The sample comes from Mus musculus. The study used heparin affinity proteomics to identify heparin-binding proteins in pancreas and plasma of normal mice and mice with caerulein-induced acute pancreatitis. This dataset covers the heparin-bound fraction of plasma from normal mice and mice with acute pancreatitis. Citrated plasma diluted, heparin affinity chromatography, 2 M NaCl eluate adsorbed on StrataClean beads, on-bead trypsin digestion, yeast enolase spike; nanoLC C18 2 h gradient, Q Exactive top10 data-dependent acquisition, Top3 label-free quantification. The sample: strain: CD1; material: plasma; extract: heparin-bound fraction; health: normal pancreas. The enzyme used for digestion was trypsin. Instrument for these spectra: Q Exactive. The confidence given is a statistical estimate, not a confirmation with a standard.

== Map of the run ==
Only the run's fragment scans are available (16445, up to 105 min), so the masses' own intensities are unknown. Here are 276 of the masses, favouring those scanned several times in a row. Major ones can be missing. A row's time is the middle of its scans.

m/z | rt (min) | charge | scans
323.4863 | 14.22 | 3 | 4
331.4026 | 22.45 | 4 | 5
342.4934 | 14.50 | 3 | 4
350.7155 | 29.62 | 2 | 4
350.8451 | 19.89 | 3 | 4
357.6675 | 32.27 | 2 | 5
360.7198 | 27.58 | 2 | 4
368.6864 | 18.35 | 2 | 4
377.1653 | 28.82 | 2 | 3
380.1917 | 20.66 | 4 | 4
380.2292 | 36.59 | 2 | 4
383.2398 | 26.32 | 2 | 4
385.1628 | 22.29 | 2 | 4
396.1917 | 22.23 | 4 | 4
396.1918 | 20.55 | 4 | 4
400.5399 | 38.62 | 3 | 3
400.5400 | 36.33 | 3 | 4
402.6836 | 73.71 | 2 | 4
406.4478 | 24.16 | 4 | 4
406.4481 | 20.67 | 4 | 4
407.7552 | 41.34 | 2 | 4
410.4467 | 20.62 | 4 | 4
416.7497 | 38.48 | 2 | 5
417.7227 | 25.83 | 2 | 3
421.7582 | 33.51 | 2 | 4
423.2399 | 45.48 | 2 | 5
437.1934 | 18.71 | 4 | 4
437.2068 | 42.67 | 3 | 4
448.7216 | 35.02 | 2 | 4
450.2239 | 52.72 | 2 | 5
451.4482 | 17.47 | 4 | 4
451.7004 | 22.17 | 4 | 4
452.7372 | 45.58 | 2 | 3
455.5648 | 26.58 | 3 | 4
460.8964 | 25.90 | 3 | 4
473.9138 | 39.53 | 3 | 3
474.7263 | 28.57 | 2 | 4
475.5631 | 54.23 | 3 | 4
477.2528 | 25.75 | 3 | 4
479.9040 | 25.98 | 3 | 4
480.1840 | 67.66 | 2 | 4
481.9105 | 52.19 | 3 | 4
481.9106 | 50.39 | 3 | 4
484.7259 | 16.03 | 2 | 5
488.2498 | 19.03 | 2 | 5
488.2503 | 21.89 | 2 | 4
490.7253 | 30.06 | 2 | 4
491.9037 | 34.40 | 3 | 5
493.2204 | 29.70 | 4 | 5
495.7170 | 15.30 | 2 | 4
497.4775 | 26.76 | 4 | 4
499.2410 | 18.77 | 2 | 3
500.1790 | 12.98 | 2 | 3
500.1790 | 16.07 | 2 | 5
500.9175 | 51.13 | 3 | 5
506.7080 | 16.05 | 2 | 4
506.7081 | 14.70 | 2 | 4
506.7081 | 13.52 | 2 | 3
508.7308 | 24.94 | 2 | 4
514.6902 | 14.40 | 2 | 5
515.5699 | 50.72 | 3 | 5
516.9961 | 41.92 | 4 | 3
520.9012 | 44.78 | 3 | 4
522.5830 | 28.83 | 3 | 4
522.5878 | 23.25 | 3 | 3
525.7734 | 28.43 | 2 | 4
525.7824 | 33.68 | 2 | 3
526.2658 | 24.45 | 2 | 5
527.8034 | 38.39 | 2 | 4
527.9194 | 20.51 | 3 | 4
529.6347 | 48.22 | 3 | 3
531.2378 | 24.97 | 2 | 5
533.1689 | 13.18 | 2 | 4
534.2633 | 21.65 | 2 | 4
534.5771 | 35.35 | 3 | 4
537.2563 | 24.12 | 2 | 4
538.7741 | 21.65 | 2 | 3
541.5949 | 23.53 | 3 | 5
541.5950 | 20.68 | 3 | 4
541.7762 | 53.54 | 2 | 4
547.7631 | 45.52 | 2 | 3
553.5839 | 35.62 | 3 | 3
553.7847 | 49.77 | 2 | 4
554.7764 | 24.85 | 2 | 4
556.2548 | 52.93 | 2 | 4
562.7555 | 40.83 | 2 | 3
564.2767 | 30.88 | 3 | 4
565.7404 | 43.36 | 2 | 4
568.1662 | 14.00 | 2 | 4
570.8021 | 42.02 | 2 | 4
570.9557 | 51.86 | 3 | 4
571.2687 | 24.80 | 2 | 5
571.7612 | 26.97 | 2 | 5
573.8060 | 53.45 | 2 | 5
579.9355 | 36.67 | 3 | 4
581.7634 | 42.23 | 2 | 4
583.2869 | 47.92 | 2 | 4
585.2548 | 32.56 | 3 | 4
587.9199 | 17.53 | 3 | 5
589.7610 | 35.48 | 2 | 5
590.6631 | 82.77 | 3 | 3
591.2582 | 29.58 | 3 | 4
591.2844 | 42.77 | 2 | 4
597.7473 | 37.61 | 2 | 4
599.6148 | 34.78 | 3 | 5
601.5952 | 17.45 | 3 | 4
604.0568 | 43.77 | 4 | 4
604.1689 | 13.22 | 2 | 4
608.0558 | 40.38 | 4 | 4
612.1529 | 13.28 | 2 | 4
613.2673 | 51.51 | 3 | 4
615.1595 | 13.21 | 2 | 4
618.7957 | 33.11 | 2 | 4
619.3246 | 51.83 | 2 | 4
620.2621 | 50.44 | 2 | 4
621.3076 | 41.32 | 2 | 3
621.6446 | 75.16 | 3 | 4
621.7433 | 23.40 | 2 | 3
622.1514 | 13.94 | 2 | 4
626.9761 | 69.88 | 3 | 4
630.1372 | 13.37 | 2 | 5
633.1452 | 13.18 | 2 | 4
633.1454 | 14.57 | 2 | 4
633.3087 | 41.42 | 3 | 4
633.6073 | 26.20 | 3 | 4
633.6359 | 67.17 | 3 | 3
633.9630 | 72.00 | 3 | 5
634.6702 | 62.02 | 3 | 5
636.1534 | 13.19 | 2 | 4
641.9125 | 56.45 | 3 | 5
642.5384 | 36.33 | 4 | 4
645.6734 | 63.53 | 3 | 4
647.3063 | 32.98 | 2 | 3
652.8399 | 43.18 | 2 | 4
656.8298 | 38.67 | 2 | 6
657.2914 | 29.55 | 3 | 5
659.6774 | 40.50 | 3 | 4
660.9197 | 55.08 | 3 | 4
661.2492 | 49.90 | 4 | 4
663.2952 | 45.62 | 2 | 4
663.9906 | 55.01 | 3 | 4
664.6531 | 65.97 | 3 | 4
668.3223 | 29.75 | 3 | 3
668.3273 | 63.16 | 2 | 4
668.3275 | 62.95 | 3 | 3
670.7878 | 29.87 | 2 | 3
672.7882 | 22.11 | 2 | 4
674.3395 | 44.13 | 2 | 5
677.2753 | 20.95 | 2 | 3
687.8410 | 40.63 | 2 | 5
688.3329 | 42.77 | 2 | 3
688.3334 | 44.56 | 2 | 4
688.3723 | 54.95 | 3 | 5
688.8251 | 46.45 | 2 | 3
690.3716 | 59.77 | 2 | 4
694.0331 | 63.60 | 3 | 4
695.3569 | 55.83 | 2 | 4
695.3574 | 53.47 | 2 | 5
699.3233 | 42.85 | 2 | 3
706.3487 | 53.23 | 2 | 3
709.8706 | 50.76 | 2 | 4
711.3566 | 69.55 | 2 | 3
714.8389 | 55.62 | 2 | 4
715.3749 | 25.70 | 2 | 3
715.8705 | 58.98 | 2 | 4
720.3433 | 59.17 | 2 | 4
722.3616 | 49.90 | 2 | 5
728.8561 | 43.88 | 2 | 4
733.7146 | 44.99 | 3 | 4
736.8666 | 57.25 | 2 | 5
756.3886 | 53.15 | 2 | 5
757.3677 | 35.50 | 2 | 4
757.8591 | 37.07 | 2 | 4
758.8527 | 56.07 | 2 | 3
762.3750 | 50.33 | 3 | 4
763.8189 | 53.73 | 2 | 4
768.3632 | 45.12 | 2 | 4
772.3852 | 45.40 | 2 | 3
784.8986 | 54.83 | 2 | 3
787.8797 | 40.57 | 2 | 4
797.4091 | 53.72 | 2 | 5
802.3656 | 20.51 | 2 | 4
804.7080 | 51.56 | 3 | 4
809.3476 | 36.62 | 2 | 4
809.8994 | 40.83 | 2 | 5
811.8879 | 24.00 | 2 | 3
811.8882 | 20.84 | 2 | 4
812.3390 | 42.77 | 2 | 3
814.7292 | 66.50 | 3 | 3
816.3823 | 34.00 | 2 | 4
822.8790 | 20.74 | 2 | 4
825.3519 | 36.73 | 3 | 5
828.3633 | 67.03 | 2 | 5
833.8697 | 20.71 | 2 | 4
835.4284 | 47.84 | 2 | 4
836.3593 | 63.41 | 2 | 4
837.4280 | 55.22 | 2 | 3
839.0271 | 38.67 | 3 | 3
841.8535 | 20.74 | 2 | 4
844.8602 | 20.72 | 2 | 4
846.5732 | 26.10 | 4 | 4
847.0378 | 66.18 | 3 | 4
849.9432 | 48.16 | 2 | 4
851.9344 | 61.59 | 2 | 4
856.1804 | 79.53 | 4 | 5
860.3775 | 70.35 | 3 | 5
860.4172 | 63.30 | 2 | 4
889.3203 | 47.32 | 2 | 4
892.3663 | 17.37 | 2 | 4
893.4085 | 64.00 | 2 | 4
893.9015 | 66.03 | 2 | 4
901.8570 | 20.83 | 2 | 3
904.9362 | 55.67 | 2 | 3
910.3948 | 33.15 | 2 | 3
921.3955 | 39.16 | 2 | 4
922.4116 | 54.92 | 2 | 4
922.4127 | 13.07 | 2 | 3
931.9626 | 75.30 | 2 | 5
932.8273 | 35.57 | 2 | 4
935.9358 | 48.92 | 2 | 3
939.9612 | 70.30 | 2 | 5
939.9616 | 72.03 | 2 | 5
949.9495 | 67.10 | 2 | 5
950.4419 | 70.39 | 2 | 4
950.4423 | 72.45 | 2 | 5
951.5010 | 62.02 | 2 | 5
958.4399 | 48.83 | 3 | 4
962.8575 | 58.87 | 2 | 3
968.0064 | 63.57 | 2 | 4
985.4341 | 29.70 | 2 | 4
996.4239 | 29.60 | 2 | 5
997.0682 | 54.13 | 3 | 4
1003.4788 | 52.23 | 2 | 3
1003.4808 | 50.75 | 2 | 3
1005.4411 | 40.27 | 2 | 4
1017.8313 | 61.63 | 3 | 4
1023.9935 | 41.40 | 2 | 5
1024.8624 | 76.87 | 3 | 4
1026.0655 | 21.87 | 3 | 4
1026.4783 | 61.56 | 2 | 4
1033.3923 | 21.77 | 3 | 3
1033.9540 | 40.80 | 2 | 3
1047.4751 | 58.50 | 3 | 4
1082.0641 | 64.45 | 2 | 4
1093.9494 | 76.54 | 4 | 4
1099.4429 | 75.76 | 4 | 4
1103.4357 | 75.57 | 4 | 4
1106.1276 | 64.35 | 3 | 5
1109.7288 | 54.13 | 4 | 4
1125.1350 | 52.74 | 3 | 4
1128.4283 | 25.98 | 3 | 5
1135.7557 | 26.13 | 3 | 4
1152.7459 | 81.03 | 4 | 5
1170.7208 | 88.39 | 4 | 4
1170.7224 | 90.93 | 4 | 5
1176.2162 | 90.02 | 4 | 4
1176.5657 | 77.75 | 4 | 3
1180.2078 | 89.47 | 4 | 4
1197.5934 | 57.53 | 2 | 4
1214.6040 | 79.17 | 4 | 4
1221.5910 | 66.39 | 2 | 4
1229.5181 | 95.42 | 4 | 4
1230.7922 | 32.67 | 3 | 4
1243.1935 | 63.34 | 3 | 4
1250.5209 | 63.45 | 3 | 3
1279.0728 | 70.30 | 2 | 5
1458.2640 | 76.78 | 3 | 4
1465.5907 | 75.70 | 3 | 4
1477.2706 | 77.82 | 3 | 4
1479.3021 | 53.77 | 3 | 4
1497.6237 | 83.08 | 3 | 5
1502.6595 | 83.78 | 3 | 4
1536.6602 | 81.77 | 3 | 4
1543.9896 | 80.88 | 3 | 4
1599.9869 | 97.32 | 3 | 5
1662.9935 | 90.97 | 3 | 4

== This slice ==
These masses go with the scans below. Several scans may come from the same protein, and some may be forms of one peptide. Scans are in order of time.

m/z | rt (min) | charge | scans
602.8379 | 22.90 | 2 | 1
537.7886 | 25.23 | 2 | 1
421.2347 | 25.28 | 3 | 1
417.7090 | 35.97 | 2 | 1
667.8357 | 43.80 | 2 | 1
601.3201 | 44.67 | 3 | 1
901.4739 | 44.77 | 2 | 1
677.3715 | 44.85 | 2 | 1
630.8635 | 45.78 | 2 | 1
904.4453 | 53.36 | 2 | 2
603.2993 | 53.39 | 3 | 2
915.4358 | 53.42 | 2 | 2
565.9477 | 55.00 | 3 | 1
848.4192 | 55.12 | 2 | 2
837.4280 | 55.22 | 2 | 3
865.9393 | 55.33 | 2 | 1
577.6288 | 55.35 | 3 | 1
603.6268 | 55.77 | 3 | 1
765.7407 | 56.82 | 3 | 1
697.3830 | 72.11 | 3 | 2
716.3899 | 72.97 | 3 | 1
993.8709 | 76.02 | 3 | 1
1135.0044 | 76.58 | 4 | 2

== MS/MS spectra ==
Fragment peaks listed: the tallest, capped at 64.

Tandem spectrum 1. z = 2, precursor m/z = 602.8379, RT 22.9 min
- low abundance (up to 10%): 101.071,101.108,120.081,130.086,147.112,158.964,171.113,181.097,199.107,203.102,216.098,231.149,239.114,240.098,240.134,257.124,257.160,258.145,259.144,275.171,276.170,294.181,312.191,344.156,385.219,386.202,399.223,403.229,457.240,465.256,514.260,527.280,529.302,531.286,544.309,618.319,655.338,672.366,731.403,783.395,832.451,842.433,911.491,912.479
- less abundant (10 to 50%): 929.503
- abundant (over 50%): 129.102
Identified fragments: y1 = 147.112, y2 = 275.171, y3 = 403.229, y4 = 531.286, y5 = 618.319, y6 = 731.403, y7 = 832.451, y8 = 929.503, y8++ = 465.256, y9++ = 529.302, b2 = 276.170, b5++ = 294.181, y1-H2O = 129.102, y1-NH3 = 130.086, y2-H2O = 257.160, y2-NH3 = 258.145, y3-H2O = 385.219, y3-NH3 = 386.202, y4-NH3 = 514.260, y8-H2O = 911.491, b2-NH3 = 259.144, b4-NH3 = 457.240, int(PTL) = 312.191, int(SQQ) = 344.156, int(PTLS) = 399.223, int(PTLSQ) = 527.280, int(PTLSQQ) = 655.338, imm. Q = 101.071, imm. K = 101.108, imm. F = 120.081
Proposed sequence: FKPTLSQQQK, 99%

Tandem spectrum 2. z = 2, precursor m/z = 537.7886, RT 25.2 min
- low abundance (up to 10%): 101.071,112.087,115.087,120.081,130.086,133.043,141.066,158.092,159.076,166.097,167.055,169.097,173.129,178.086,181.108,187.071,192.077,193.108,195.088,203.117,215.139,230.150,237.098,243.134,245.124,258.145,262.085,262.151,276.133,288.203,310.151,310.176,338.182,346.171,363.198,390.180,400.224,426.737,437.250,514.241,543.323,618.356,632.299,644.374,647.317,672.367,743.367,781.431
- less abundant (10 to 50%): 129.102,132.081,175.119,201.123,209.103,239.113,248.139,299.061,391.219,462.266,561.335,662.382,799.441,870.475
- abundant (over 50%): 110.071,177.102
Identified fragments: y1 = 175.119, y2 = 262.151, y3 = 363.198, y4 = 462.266, y5 = 561.335, y6 = 662.382, y7 = 799.441, y7++ = 400.224, y8 = 870.475, b2 = 276.133, b4 = 514.241, y1-NH3 = 158.092, y2-NH3 = 245.124, y3-NH3 = 346.171, y5-H2O = 543.323, y6-H2O = 644.374, y7-H2O = 781.431, y7-H2O++ = 391.219, y8-H2O++ = 426.737, a1 = 177.102, a2 = 248.139, int(TV-CO) = 173.129, int(AH-CO) = 181.108, int(TV) = 201.123, int(AH) = 209.103, int(HT) = 239.113, int(AHT) = 310.151, int(HTV) = 338.182, int(HTVV) = 437.250, imm. H = 110.071, imm. R-NH3 = 112.087, imm. F = 120.081
Proposed sequence: (cam)-FAHTVVTSR, 90%

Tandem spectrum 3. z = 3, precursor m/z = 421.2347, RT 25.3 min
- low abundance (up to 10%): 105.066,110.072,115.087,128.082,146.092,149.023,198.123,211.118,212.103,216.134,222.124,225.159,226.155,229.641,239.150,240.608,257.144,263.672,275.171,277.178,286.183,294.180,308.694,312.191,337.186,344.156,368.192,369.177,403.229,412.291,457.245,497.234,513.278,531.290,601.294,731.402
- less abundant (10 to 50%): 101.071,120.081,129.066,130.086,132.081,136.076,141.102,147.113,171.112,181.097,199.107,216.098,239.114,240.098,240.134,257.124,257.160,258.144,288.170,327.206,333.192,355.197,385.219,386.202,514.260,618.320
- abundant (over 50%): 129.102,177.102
Against scan 1, the neutral mass is about 57.02 Da heavier. The peaks in common include that scan's y1, y2, y3 and y5. Shifted by that mass: that scan's b2 to 333.192.
Identified fragments: y1 = 147.113, y2 = 275.171, y3 = 403.229, y5 = 618.320, b2 = 333.192, b4 = 531.290, b6 = 731.402, y1-H2O = 129.102, y1-NH3 = 130.086, y2-H2O = 257.160, y2-NH3 = 258.144, y3-H2O = 385.219, y3-NH3 = 386.202, y5-NH3 = 601.294, b4-H2O = 513.278, b4-NH3 = 514.260, b4-H2O++ = 257.144, a1 = 177.102, int(PTL-H2O) = 294.180, int(PTL) = 312.191, int(SQQ) = 344.156, imm. Q = 101.071, imm. F = 120.081
Proposed sequence: (cam)-FKPTLSQQQK, 60%; or FK(cam)PTLSQQQK, 10%; or another sequence or form, 30%
The fragments leave the site open.

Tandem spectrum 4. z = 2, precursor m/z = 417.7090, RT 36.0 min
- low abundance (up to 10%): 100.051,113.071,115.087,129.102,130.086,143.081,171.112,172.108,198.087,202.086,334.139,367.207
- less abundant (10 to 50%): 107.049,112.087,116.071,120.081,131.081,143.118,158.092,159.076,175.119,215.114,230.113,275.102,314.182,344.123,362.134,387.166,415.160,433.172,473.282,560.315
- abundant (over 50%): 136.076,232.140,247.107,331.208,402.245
Identified fragments: y1 = 175.119, y2 = 232.140, y3 = 331.208, y4 = 402.245, y5 = 473.282, y6 = 560.315, b2 = 275.102, b3 = 362.134, b4 = 433.172, y1-NH3 = 158.092, y2-NH3 = 215.114, y3-NH3 = 314.182, b3-H2O = 344.123, b4-H2O = 415.160, a2 = 247.107, a3 = 334.139, int(AA-CO) = 115.087, int(SA-CO) = 131.081, int(AA) = 143.081, int(AV-CO) = 143.118, int(SA) = 159.076, int(AV) = 171.112, int(SAA) = 230.113, imm. R-NH3 = 112.087, imm. Y = 136.076
Proposed sequence: (pyro)-QYSAAVGR, 99%

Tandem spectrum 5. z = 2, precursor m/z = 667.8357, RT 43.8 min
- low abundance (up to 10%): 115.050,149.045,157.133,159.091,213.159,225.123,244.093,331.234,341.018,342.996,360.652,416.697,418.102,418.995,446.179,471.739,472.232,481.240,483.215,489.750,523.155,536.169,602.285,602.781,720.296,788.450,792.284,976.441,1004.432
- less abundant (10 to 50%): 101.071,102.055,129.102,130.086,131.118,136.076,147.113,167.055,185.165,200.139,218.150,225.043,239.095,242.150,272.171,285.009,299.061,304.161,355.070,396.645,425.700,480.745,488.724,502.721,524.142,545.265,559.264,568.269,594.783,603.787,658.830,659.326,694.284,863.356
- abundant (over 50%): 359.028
Identified fragments: y1 = 147.113, y2 = 218.150, y3 = 331.234, b2 = 242.150, b7 = 792.284, b9 = 1004.432, y1-H2O = 129.102, y1-NH3 = 130.086, y2-H2O = 200.139, y11-H2O++ = 602.285, y11-NH3++ = 602.781, b2-NH3 = 225.123, a9 = 976.441, precursor-H2O++ = 658.830, precursor-NH3++ = 659.326, imm. Q = 101.071
Proposed sequence: LQDQGPDVLLAK with a calcium ion in place of two protons (+37.947 Da); the site is not settled, 40%; or another sequence or form, 60%

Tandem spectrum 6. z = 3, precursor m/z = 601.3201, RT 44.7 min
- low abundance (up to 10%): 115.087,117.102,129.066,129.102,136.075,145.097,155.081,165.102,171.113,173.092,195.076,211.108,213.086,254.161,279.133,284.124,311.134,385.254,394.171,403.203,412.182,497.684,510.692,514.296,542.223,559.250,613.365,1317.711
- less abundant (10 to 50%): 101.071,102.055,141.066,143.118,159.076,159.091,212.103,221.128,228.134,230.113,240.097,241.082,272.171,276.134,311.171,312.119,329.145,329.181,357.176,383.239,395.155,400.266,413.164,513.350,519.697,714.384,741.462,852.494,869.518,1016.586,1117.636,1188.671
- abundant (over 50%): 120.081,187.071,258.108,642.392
Identified fragments: y3 = 400.266, y4 = 513.350, y5 = 642.392, y6 = 741.462, y7 = 869.518, y8 = 1016.586, y9 = 1117.636, y10 = 1188.671, y11 = 1317.711, b2 = 187.071, b3 = 258.108, b4 = 357.176, y1-H2O = 129.102, y3-NH3 = 383.239, y7-NH3 = 852.494, y12-H2O++ = 714.384, b3-H2O = 240.097, a2 = 159.076, a3 = 230.113, a4 = 329.181, int(AV-CO) = 143.118, int(AT-CO) = 145.097, int(AT-H2O) = 155.081, int(AV) = 171.113, int(AT) = 173.092, int(VQ) = 228.134, int(PR) = 254.161, int(FQ) = 276.134, int(QEA-H2O) = 311.134, int(QEA) = 329.145, imm. Q = 101.071, imm. E = 102.055, imm. F = 120.081
Proposed sequence: ADAVQEATFQVELPRK, 99%

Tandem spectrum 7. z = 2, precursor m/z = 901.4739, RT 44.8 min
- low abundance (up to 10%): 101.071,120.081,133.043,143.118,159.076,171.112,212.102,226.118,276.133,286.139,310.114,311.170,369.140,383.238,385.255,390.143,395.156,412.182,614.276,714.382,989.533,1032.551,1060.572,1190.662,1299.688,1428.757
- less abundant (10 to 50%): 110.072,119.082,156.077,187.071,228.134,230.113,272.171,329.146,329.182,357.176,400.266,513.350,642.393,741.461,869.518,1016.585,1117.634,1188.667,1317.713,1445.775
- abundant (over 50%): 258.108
Same neutral mass as scan 6, at another charge and at about the same time. Shared peaks include scan 6's y4, y5, y6, y7, y8, y9, y10 and y11.
Identified fragments: y3 = 400.266, y4 = 513.350, y5 = 642.393, y6 = 741.461, y7 = 869.518, y8 = 1016.585, y9 = 1117.634, y10 = 1188.667, y11 = 1317.713, y12 = 1445.775, b2 = 187.071, b3 = 258.108, b4 = 357.176, b6 = 614.276, y3-NH3 = 383.238, y12-NH3 = 1428.757, y12-H2O++ = 714.382, a2 = 159.076, a3 = 230.113, a4 = 329.182, int(AV-CO) = 143.118, int(AV) = 171.112, int(VQ) = 228.134, int(FQ) = 276.133, int(DAV) = 286.139, int(QEA) = 329.146, imm. Q = 101.071, imm. F = 120.081
Proposed sequence: ADAVQEATFQVELPRK, 99%

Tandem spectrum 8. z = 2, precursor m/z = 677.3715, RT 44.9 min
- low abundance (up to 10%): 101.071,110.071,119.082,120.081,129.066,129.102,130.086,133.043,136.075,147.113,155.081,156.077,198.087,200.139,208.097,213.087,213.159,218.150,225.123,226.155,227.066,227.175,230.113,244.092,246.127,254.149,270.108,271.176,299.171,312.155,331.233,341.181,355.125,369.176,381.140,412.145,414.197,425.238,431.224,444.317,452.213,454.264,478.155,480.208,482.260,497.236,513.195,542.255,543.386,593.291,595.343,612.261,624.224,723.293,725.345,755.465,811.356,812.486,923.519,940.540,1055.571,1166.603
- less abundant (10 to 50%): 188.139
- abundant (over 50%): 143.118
Identified fragments: y1 = 147.113, y2 = 218.150, y3 = 331.233, y4 = 444.317, y5 = 543.386, y7 = 755.465, y8 = 812.486, y9 = 940.540, y10 = 1055.571, b2 = 299.171, b3 = 414.197, b4 = 542.255, b7 = 811.356, y1-H2O = 129.102, y1-NH3 = 130.086, y2-H2O = 200.139, y9-NH3 = 923.519, y11-NH3 = 1166.603, a1 = 143.118, a2 = 271.176, int(GP) = 155.081, int(PD) = 213.087, int(VL) = 213.159, int(LL) = 227.175, int(QD) = 244.092, int(GPD) = 270.108, int(PDV) = 312.155, int(GPDV) = 369.176, int(PDVL) = 425.238, imm. Q = 101.071
Proposed sequence: (cam)-LQDQGPDVLLAK, 75%; or another sequence or form, 25%

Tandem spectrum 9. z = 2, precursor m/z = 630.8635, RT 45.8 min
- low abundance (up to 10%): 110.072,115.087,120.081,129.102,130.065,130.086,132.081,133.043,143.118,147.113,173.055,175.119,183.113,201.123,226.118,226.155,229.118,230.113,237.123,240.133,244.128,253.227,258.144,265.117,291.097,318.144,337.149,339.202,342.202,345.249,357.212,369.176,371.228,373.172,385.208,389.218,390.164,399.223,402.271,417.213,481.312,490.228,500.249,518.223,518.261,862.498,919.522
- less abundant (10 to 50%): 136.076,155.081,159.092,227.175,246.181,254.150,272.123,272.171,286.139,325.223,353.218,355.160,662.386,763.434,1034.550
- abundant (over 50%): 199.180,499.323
Identified fragments: y1 = 147.113, y2 = 246.181, y3 = 345.249, y4 = 402.271, y5 = 499.323, y6 = 662.386, y7 = 763.434, y8 = 862.498, y9 = 919.522, y10 = 1034.550, b2 = 227.175, b3 = 342.202, b4 = 399.223, y1-H2O = 129.102, y1-NH3 = 130.086, a2 = 199.180, a4 = 371.228, int(PG) = 155.081, int(DG) = 173.055, int(VT-H2O) = 183.113, int(VT) = 201.123, int(ID) = 229.118, int(TY-CO) = 237.123, int(GVT-H2O) = 240.133, int(PGV) = 254.150, int(GVT) = 258.144, int(TY) = 265.117, int(DGV) = 272.123, int(IDG) = 286.139, int(YPG) = 318.144, int(PGVV) = 353.218, int(DGVT) = 373.172, int(IDGV) = 385.208, int(YPGV) = 417.213, imm. Y = 136.076
Proposed sequence: IIDGVTYPGVVK, 99%

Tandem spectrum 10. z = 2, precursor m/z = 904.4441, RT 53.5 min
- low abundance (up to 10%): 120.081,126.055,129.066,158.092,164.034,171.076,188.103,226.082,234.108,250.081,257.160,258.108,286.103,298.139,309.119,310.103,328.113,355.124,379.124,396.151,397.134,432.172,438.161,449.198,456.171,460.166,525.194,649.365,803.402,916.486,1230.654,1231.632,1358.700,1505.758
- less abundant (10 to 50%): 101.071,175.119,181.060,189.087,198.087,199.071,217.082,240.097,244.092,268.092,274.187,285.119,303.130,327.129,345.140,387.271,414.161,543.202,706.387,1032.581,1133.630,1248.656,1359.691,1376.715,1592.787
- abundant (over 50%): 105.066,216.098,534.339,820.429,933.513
Identified fragments: y1 = 175.119, y2 = 274.187, y3 = 387.271, y4 = 534.339, y5 = 649.365, y6 = 706.387, y7 = 820.429, y8 = 933.513, y9 = 1032.581, y10 = 1133.630, y11 = 1248.656, y12 = 1376.715, y13 = 1505.758, y14 = 1592.787, b2 = 216.098, b3 = 303.130, b4 = 432.172, y1-NH3 = 158.092, y2-NH3 = 257.160, y7-NH3 = 803.402, y8-NH3 = 916.486, y11-H2O = 1230.654, y11-NH3 = 1231.632, y12-H2O = 1358.700, y12-NH3 = 1359.691, b2-H2O = 198.087, b2-NH3 = 199.071, b3-H2O = 285.119, b3-NH3 = 286.103, b4-H2O = 414.161, b5-NH3 = 543.202, a2 = 188.103, int(SE-CO) = 189.087, int(SE) = 217.082, int(EQ-H2O) = 240.097, int(QD) = 244.092, int(EQ) = 258.108, int(QSE-H2O) = 327.129, int(QSE) = 345.140, int(SEQD) = 460.166, imm. Q = 101.071, imm. F = 120.081
Proposed sequence: SQSEQDTVLNGDFIVR, 99%

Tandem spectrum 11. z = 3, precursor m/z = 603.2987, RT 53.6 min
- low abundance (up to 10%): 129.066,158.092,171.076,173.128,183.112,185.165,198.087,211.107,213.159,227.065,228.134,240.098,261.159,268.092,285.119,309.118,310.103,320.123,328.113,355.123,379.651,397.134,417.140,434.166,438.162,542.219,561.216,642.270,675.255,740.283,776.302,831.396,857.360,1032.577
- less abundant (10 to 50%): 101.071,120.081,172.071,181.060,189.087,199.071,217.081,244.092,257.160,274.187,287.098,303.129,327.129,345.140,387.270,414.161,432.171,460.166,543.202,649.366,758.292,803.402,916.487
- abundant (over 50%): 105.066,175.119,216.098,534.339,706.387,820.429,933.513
The same neutral mass as scan 10, at another charge and at about the same time. Recurring here: that scan's y2, y3, y4, y5, y6, y7, y8 and y9.
Identified fragments: y1 = 175.119, y2 = 274.187, y3 = 387.270, y4 = 534.339, y5 = 649.366, y6 = 706.387, y7 = 820.429, y8 = 933.513, y9 = 1032.577, b2 = 216.098, b3 = 303.129, b4 = 432.171, b6 = 675.255, b7 = 776.302, y1-NH3 = 158.092, y2-NH3 = 257.160, y7-NH3 = 803.402, y8-NH3 = 916.487, b2-H2O = 198.087, b2-NH3 = 199.071, b3-H2O = 285.119, b4-H2O = 414.161, b5-H2O = 542.219, b5-NH3 = 543.202, b7-H2O = 758.292, b8-H2O = 857.360, int(NG) = 172.071, int(VL-CO) = 185.165, int(SE-CO) = 189.087, int(VL) = 213.159, int(SE) = 217.081, int(LN) = 228.134, int(QD) = 244.092, int(FI) = 261.159, int(NGD) = 287.098, int(GDF) = 320.123, int(QSE-H2O) = 327.129, int(QSE) = 345.140, int(NGDF) = 434.166, int(SEQD) = 460.166, imm. Q = 101.071, imm. F = 120.081
Proposed sequence: SQSEQDTVLNGDFIVR, 99%

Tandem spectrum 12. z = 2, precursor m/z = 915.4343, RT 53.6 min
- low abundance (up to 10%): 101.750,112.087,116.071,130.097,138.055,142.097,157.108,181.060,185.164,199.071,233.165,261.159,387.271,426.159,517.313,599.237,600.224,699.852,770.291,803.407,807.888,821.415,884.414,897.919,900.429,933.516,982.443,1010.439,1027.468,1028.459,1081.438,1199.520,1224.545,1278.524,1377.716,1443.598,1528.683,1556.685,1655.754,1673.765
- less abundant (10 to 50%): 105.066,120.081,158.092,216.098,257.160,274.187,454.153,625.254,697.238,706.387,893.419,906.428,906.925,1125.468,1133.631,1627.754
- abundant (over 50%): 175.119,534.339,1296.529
Against scan 11, this peptide measures about 21.98 Da heavier. Shared peaks include that scan's b2, y1, y2, y3, y4, y6 and y8. Shifted by that mass: that scan's b4 to 454.153, b6 to 697.238.
Identified fragments: y1 = 175.119, y2 = 274.187, y3 = 387.271, y4 = 534.339, y6 = 706.387, y8 = 933.516, y10 = 1133.631, y14++ = 807.888, b2 = 216.098, b4 = 454.153, b6 = 697.238, b9 = 1010.439, b12 = 1296.529, b13 = 1443.598, b14 = 1556.685, b15 = 1655.754, y1-H2O = 157.108, y1-NH3 = 158.092, y2-NH3 = 257.160, y4-NH3 = 517.313, y7-NH3 = 803.407, b2-NH3 = 199.071, b12-H2O = 1278.524, a4 = 426.159, a9 = 982.443, a14 = 1528.683, a15 = 1627.754, precursor-H2O++ = 906.428, precursor-NH3++ = 906.925, int(FI-CO) = 233.165, int(FI) = 261.159, imm. R-NH3 = 112.087, imm. F = 120.081
Proposed sequence: SQSEQDTVLNGDFIVR plus a sodium ion in place of a proton (+21.982 Da), site not determined, 90%

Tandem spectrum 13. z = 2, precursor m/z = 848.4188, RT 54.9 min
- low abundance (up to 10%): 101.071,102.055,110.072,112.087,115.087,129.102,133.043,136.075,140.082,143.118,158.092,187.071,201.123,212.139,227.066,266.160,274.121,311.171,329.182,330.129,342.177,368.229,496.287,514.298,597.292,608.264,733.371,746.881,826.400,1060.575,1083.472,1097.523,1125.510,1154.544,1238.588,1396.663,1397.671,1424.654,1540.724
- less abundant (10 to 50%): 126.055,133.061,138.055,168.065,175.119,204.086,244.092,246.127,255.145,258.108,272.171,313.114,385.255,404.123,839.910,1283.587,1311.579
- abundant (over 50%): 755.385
Identified fragments: y1 = 175.119, y2 = 272.171, y3 = 385.255, y4 = 514.298, y9 = 1060.575, y13++ = 755.385, b2 = 187.071, b3 = 258.108, b10 = 1083.472, b12 = 1311.579, b13 = 1424.654, y1-NH3 = 158.092, y2-NH3 = 255.145, y3-NH3 = 368.229, y4-H2O = 496.287, a12 = 1283.587, a13 = 1396.663, precursor-NH3++ = 839.910, imm. Q = 101.071, imm. E = 102.055, imm. R-NH3 = 112.087, a13 isotope = 1397.671
Proposed sequence: ADAVQEATFQVELPR with a sodium ion in place of a proton (+21.982 Da) (unlocalised), 90%

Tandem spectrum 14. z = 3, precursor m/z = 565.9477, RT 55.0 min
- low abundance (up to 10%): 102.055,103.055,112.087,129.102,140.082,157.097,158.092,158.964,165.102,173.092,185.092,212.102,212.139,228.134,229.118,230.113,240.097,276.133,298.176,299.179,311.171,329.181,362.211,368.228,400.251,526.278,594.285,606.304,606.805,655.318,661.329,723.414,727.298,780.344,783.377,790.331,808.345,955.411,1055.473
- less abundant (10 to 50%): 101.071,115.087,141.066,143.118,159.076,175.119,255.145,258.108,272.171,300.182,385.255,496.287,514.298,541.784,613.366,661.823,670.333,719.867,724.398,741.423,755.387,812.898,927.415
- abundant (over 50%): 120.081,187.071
The same neutral mass as scan 13, at another charge and at about the same time. Shared peaks include that scan's b2, b3, y1, y2, y3, y4 and y13++.
Identified fragments: y1 = 175.119, y2 = 272.171, y3 = 385.255, y4 = 514.298, y5 = 613.366, y6 = 741.423, y10++ = 606.304, y11++ = 670.333, y12++ = 719.867, y13++ = 755.387, y14++ = 812.898, b2 = 187.071, b3 = 258.108, b8 = 808.345, b9 = 955.411, y1-NH3 = 158.092, y2-NH3 = 255.145, y3-NH3 = 368.228, y4-H2O = 496.287, y6-H2O = 723.414, y6-NH3 = 724.398, y6-H2O++ = 362.211, y11-H2O++ = 661.329, y11-NH3++ = 661.823, b3-H2O = 240.097, b8-H2O = 790.331, a2 = 159.076, a3 = 230.113, a8 = 780.344, a9 = 927.415, int(AT) = 173.092, int(VQ) = 228.134, int(VE) = 229.118, int(FQ) = 276.133, imm. Q = 101.071, imm. E = 102.055, imm. R-NH3 = 112.087, imm. F = 120.081, y10++ isotope = 606.805
Proposed sequence: ADAVQEATFQVELPR plus a sodium ion in place of a proton (+21.982 Da), site not determined, 90%

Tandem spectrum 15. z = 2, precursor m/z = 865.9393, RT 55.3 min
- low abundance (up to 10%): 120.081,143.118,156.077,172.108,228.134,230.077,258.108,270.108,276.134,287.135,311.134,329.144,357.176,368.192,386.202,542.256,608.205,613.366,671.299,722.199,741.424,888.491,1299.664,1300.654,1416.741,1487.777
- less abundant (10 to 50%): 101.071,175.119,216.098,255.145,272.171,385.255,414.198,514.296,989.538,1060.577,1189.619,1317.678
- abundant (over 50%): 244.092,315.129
Relative to scan 13, the neutral mass is about 35.04 Da heavier. Shared peaks include that scan's y1, y2, y3, y4 and y9.
Identified fragments: y1 = 175.119, y2 = 272.171, y3 = 385.255, y4 = 514.296, y5 = 613.366, y6 = 741.424, y7 = 888.491, y8 = 989.538, y9 = 1060.577, y10 = 1189.619, y11 = 1317.678, y12 = 1416.741, y13 = 1487.777, b2 = 244.092, b3 = 315.129, b4 = 414.198, b5 = 542.256, b6 = 671.299, y2-NH3 = 255.145, y11-H2O = 1299.664, y11-NH3 = 1300.654, a1 = 101.071, a2 = 216.098, a3 = 287.135, a4 = 386.202, int(VQ) = 228.134, int(QE) = 258.108, int(FQ) = 276.134, int(QEA-H2O) = 311.134, int(QEA) = 329.144, int(VQE) = 357.176, imm. F = 120.081
Proposed sequence: (cam)-ADAVQEATFQVELPR, 70%; or another sequence or form, 30%

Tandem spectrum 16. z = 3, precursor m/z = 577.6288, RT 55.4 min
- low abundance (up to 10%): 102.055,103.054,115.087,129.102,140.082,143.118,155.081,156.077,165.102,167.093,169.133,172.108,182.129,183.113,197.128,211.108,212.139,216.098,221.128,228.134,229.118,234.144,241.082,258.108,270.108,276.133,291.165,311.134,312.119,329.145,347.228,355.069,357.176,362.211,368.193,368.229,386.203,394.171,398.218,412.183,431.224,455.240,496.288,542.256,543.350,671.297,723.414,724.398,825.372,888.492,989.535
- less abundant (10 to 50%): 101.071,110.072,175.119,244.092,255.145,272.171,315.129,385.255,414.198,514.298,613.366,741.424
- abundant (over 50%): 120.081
Against scan 13, this peptide measures about 35.04 Da heavier. The peaks in common include that scan's y1, y2, y3 and y4.
Identified fragments: y1 = 175.119, y2 = 272.171, y3 = 385.255, y4 = 514.298, y5 = 613.366, y6 = 741.424, y7 = 888.492, y8 = 989.535, b2 = 244.092, b3 = 315.129, b4 = 414.198, b5 = 542.256, b6 = 671.297, y2-NH3 = 255.145, y3-NH3 = 368.229, y4-H2O = 496.288, y6-H2O = 723.414, y6-NH3 = 724.398, y6-H2O++ = 362.211, b8-H2O = 825.372, a1 = 101.071, a2 = 216.098, a4 = 386.203, int(VE-H2O) = 211.108, int(VQ) = 228.134, int(VE) = 229.118, int(QE) = 258.108, int(FQ) = 276.133, int(QEA-H2O) = 311.134, int(QEA) = 329.145, int(VQE) = 357.176, imm. E = 102.055, imm. F = 120.081
Proposed sequence: (cam)-ADAVQEATFQVELPR, 75%; or another sequence or form, 25%

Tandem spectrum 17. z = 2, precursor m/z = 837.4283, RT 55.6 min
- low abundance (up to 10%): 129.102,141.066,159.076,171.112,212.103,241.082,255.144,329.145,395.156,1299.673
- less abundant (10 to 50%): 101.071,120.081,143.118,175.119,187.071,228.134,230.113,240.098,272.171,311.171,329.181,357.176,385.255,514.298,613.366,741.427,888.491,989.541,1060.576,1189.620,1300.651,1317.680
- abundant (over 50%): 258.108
Against scan 14, this peptide measures about 21.98 Da lighter. Recurring here: scan 14's b2, b3, y1, y2, y3, y4, y5 and y6.
Identified fragments: y1 = 175.119, y2 = 272.171, y3 = 385.255, y4 = 514.298, y5 = 613.366, y6 = 741.427, y7 = 888.491, y8 = 989.541, y9 = 1060.576, y10 = 1189.620, y11 = 1317.680, b2 = 187.071, b3 = 258.108, b4 = 357.176, y2-NH3 = 255.144, y11-H2O = 1299.673, y11-NH3 = 1300.651, b3-H2O = 240.098, a2 = 159.076, a3 = 230.113, a4 = 329.181, int(AV-CO) = 143.118, int(AV) = 171.112, int(VQ) = 228.134, int(QEA) = 329.145, imm. Q = 101.071, imm. F = 120.081
Proposed sequence: ADAVQEATFQVELPR, 99%

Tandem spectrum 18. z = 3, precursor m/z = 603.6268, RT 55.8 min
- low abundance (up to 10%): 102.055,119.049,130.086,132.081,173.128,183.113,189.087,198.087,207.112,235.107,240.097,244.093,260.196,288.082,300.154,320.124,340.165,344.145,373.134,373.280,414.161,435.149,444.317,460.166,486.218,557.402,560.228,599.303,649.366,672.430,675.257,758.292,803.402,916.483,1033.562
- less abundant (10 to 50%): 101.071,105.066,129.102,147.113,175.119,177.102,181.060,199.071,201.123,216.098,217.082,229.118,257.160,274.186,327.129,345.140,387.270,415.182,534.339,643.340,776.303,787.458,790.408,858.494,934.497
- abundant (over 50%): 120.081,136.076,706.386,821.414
Relative to scan 11, this peptide measures about 0.98 Da heavier. The peaks in common include that scan's b6, b7, y1, y2, y3, y4, y5 and y6. Moved by the same mass: scan 11's y7 to 821.414, y8 to 934.497, y9 to 1033.562.
Identified fragments: y1 = 175.119, y2 = 274.186, y3 = 387.270, y4 = 534.339, y5 = 649.366, y6 = 706.386, y7 = 821.414, y8 = 934.497, y9 = 1033.562, b2 = 216.098, b5 = 560.228, b6 = 675.257, b7 = 776.303, y2-NH3 = 257.160, y7-H2O = 803.402, y8-H2O = 916.483, b2-H2O = 198.087, b2-NH3 = 199.071, b4-H2O = 414.161, b7-H2O = 758.292, int(TV-CO) = 173.128, int(TV-H2O) = 183.113, int(SE-CO) = 189.087, int(TV) = 201.123, int(SE) = 217.082, int(LN(deam)) = 229.118, int(QD) = 244.093, int(N(deam)GD) = 288.082, int(GDF) = 320.124, int(QSE-H2O) = 327.129, int(QSE) = 345.140, int(EQD) = 373.134, int(N(deam)GDF) = 435.149, int(SEQD) = 460.166, imm. Q = 101.071, imm. E = 102.055, imm. F = 120.081
Proposed sequence: SQSEQDTVLN(deam)GDFIVR, 98%

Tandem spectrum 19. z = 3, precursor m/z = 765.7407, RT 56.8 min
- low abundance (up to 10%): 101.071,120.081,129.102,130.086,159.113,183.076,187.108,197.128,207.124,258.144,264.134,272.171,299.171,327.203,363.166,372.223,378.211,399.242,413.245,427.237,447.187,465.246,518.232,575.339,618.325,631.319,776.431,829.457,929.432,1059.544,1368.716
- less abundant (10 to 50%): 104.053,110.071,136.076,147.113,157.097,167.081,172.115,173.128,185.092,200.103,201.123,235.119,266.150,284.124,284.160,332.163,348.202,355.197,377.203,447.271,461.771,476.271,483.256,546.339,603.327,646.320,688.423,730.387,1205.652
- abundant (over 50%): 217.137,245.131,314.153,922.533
Identified fragments: y1 = 147.113, y3 = 377.203, y4 = 476.271, y5 = 575.339, y6 = 688.423, y7++ = 413.245, y8 = 922.533, y8++ = 461.771, y11 = 1205.652, y11++ = 603.327, y12 = 1368.716, b2 = 245.131, b3 = 332.163, y1-H2O = 129.102, y1-NH3 = 130.086, y2-H2O = 258.144, b3-H2O = 314.153, b4-H2O = 427.237, a2 = 217.137, int(PS-CO) = 157.097, int(SV-CO) = 159.113, int(PS-H2O) = 167.081, int(LS-CO) = 173.128, int(PS) = 185.092, int(SV) = 187.108, int(AQ) = 200.103, int(LS) = 201.123, int(PH-CO) = 207.124, int(PH) = 235.119, int(PSV-H2O) = 266.150, int(PAD) = 284.124, int(PSV) = 284.160, int(VAQ) = 299.171, int(PHL) = 348.202, int(PSVA) = 355.197, int(AQY) = 363.166, int(YPAD) = 447.187, int(PHLV) = 447.271, int(PSVAQ) = 483.256, int(PADPH) = 518.232, int(PHLVV) = 546.339, int(PADPHL) = 631.319, int(PSVAQY) = 646.320, imm. Q = 101.071, imm. M = 104.053, imm. H = 110.071, imm. Y = 136.076
Proposed sequence: MLSLPSVAQYPADPHLVVTEK, 99%

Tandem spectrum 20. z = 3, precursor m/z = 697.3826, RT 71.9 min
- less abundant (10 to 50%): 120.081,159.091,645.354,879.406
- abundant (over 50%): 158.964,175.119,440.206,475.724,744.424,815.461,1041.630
Identified fragments: y1 = 175.119, y5 = 645.354, y6 = 744.424, y7 = 815.461, y9 = 1041.630, b9 = 879.406, b9++ = 440.206, b10++ = 475.724
Proposed sequence: AHGGTNINNAVLLAVELLDR, 90%

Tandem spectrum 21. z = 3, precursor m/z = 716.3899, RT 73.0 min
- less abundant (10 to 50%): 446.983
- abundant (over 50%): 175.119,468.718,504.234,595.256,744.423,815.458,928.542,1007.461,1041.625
Identified fragments: y1 = 175.119, y6 = 744.423, y7 = 815.458, y8 = 928.542, y9 = 1041.625, b6 = 595.256, b9++ = 468.718, b10 = 1007.461, b10++ = 504.234
Proposed sequence: (cam)-AHGGTNINNAVLLAVELLDR, 30%; or AH(cam)GGTNINNAVLLAVELLDR, 5%; or another sequence or form, 65%
The fragments leave the site open.

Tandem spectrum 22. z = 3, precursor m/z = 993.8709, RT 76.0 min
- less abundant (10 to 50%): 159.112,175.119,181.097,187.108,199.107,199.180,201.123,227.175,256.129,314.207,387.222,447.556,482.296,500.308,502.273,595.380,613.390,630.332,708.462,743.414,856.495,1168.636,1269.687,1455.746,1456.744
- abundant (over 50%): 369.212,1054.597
Identified fragments: y1 = 175.119, y4 = 502.273, y5 = 630.332, y6 = 743.414, y7 = 856.495, y9 = 1054.597, y10 = 1168.636, y11 = 1269.687, y13 = 1455.746, b2 = 187.108, b4 = 387.222, b5 = 500.308, b6 = 613.390, b3-H2O = 256.129, b4-H2O = 369.212, b5-H2O = 482.296, b6-H2O = 595.380, b7-H2O = 708.462, a2 = 159.112, int(PT-H2O) = 181.097, int(PT) = 199.107, int(LI-CO) = 199.180, int(SL) = 201.123, int(LI) = 227.175, int(SLI) = 314.207, y13 isotope = 1456.744
Proposed sequence: SVSLIILLTDGDPTVGETNPTIIQNNVR, 90%

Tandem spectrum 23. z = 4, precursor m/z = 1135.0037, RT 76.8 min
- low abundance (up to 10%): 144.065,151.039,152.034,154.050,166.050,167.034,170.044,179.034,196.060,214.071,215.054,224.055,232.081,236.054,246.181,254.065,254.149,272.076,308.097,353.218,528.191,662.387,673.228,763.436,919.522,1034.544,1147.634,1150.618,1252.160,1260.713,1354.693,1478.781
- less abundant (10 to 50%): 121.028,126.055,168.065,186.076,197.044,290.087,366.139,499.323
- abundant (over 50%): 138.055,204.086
Identified fragments: y2 = 246.181, y5 = 499.323, y6 = 662.387, y7 = 763.436, y9 = 919.522, y10 = 1034.544, y11 = 1147.634, y12 = 1260.713, y14 = 1478.781, ox HexNAc fragment = 138.055, ox HexNAc fragment = 144.065, ox HexNAc-2H2O = 168.065, ox HexNAc-H2O = 186.076, ox HexNAc = 204.086, ox NeuGc-H2O = 290.087, ox NeuGc = 308.097, ox HexHexNAc = 366.139, ox Hex2HexNAc = 528.191, Y0++ = 1150.618, Y1++ = 1252.160, int(PGV) = 254.149, int(PGVV) = 353.218
Proposed sequence: KAFITN(HexNAc4Hex5NeuGc2)FSMIIDGVTYPGVVK, 90%

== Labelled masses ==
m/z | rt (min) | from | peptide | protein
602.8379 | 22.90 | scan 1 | FKPTLSQQQK | Itih4
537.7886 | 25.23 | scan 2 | (cam)-FAHTVVTSR | Itih4
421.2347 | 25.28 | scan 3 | (cam)-FKPTLSQQQK (uncertain) | Itih4, if the peptide is right
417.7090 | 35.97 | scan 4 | (pyro)-QYSAAVGR | Itih4
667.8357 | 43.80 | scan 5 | LQDQGPDVLLAK + a calcium ion in place of two protons (+37.947 Da) (site open) (only a guess) | Itih4, if the peptide is right
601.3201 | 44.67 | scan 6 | ADAVQEATFQVELPRK | Itih4
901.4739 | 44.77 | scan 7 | ADAVQEATFQVELPRK | Itih4
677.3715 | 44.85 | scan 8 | (cam)-LQDQGPDVLLAK (uncertain) | Itih4, if the peptide is right
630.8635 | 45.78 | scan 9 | IIDGVTYPGVVK | Itih4
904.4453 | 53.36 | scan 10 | SQSEQDTVLNGDFIVR | Itih4
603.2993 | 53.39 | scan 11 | SQSEQDTVLNGDFIVR | Itih4
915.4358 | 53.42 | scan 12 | SQSEQDTVLNGDFIVR and a sodium ion in place of a proton (+21.982 Da), position not fixed by the fragments | Itih4
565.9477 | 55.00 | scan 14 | ADAVQEATFQVELPR with a sodium ion in place of a proton (+21.982 Da) (unlocalised) | Itih4
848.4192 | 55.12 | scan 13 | ADAVQEATFQVELPR, carrying a sodium ion in place of a proton (+21.982 Da) at an undetermined site | Itih4
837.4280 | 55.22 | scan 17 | ADAVQEATFQVELPR | Itih4
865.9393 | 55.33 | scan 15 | (cam)-ADAVQEATFQVELPR (uncertain) | Itih4, if the peptide is right
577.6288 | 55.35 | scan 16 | (cam)-ADAVQEATFQVELPR (uncertain) | Itih4, if the peptide is right
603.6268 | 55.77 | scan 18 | SQSEQDTVLN(deam)GDFIVR | Itih4
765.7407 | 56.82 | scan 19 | MLSLPSVAQYPADPHLVVTEK | a variant or close relative of Itih4
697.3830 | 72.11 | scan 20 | AHGGTNINNAVLLAVELLDR | Itih4
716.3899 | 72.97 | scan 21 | (cam)-AHGGTNINNAVLLAVELLDR (only a guess) | Itih4, if the peptide is right
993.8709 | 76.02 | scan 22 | SVSLIILLTDGDPTVGETNPTIIQNNVR | Itih4
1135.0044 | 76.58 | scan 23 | KAFITN(HexNAc4Hex5NeuGc2)FSMIIDGVTYPGVVK | Itih4

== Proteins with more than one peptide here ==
- Scans 1, 2, 4, 6, 7, 9, 10, 11, 12, 13, 14, 17, 18, 19, 20, 22 and 23: 11 peptides of Inter alpha-trypsin inhibitor, heavy chain 4 (Itih4, A6X935) or of its close relatives. Scans 3, 5, 8, 15, 16 and 21 may belong here too.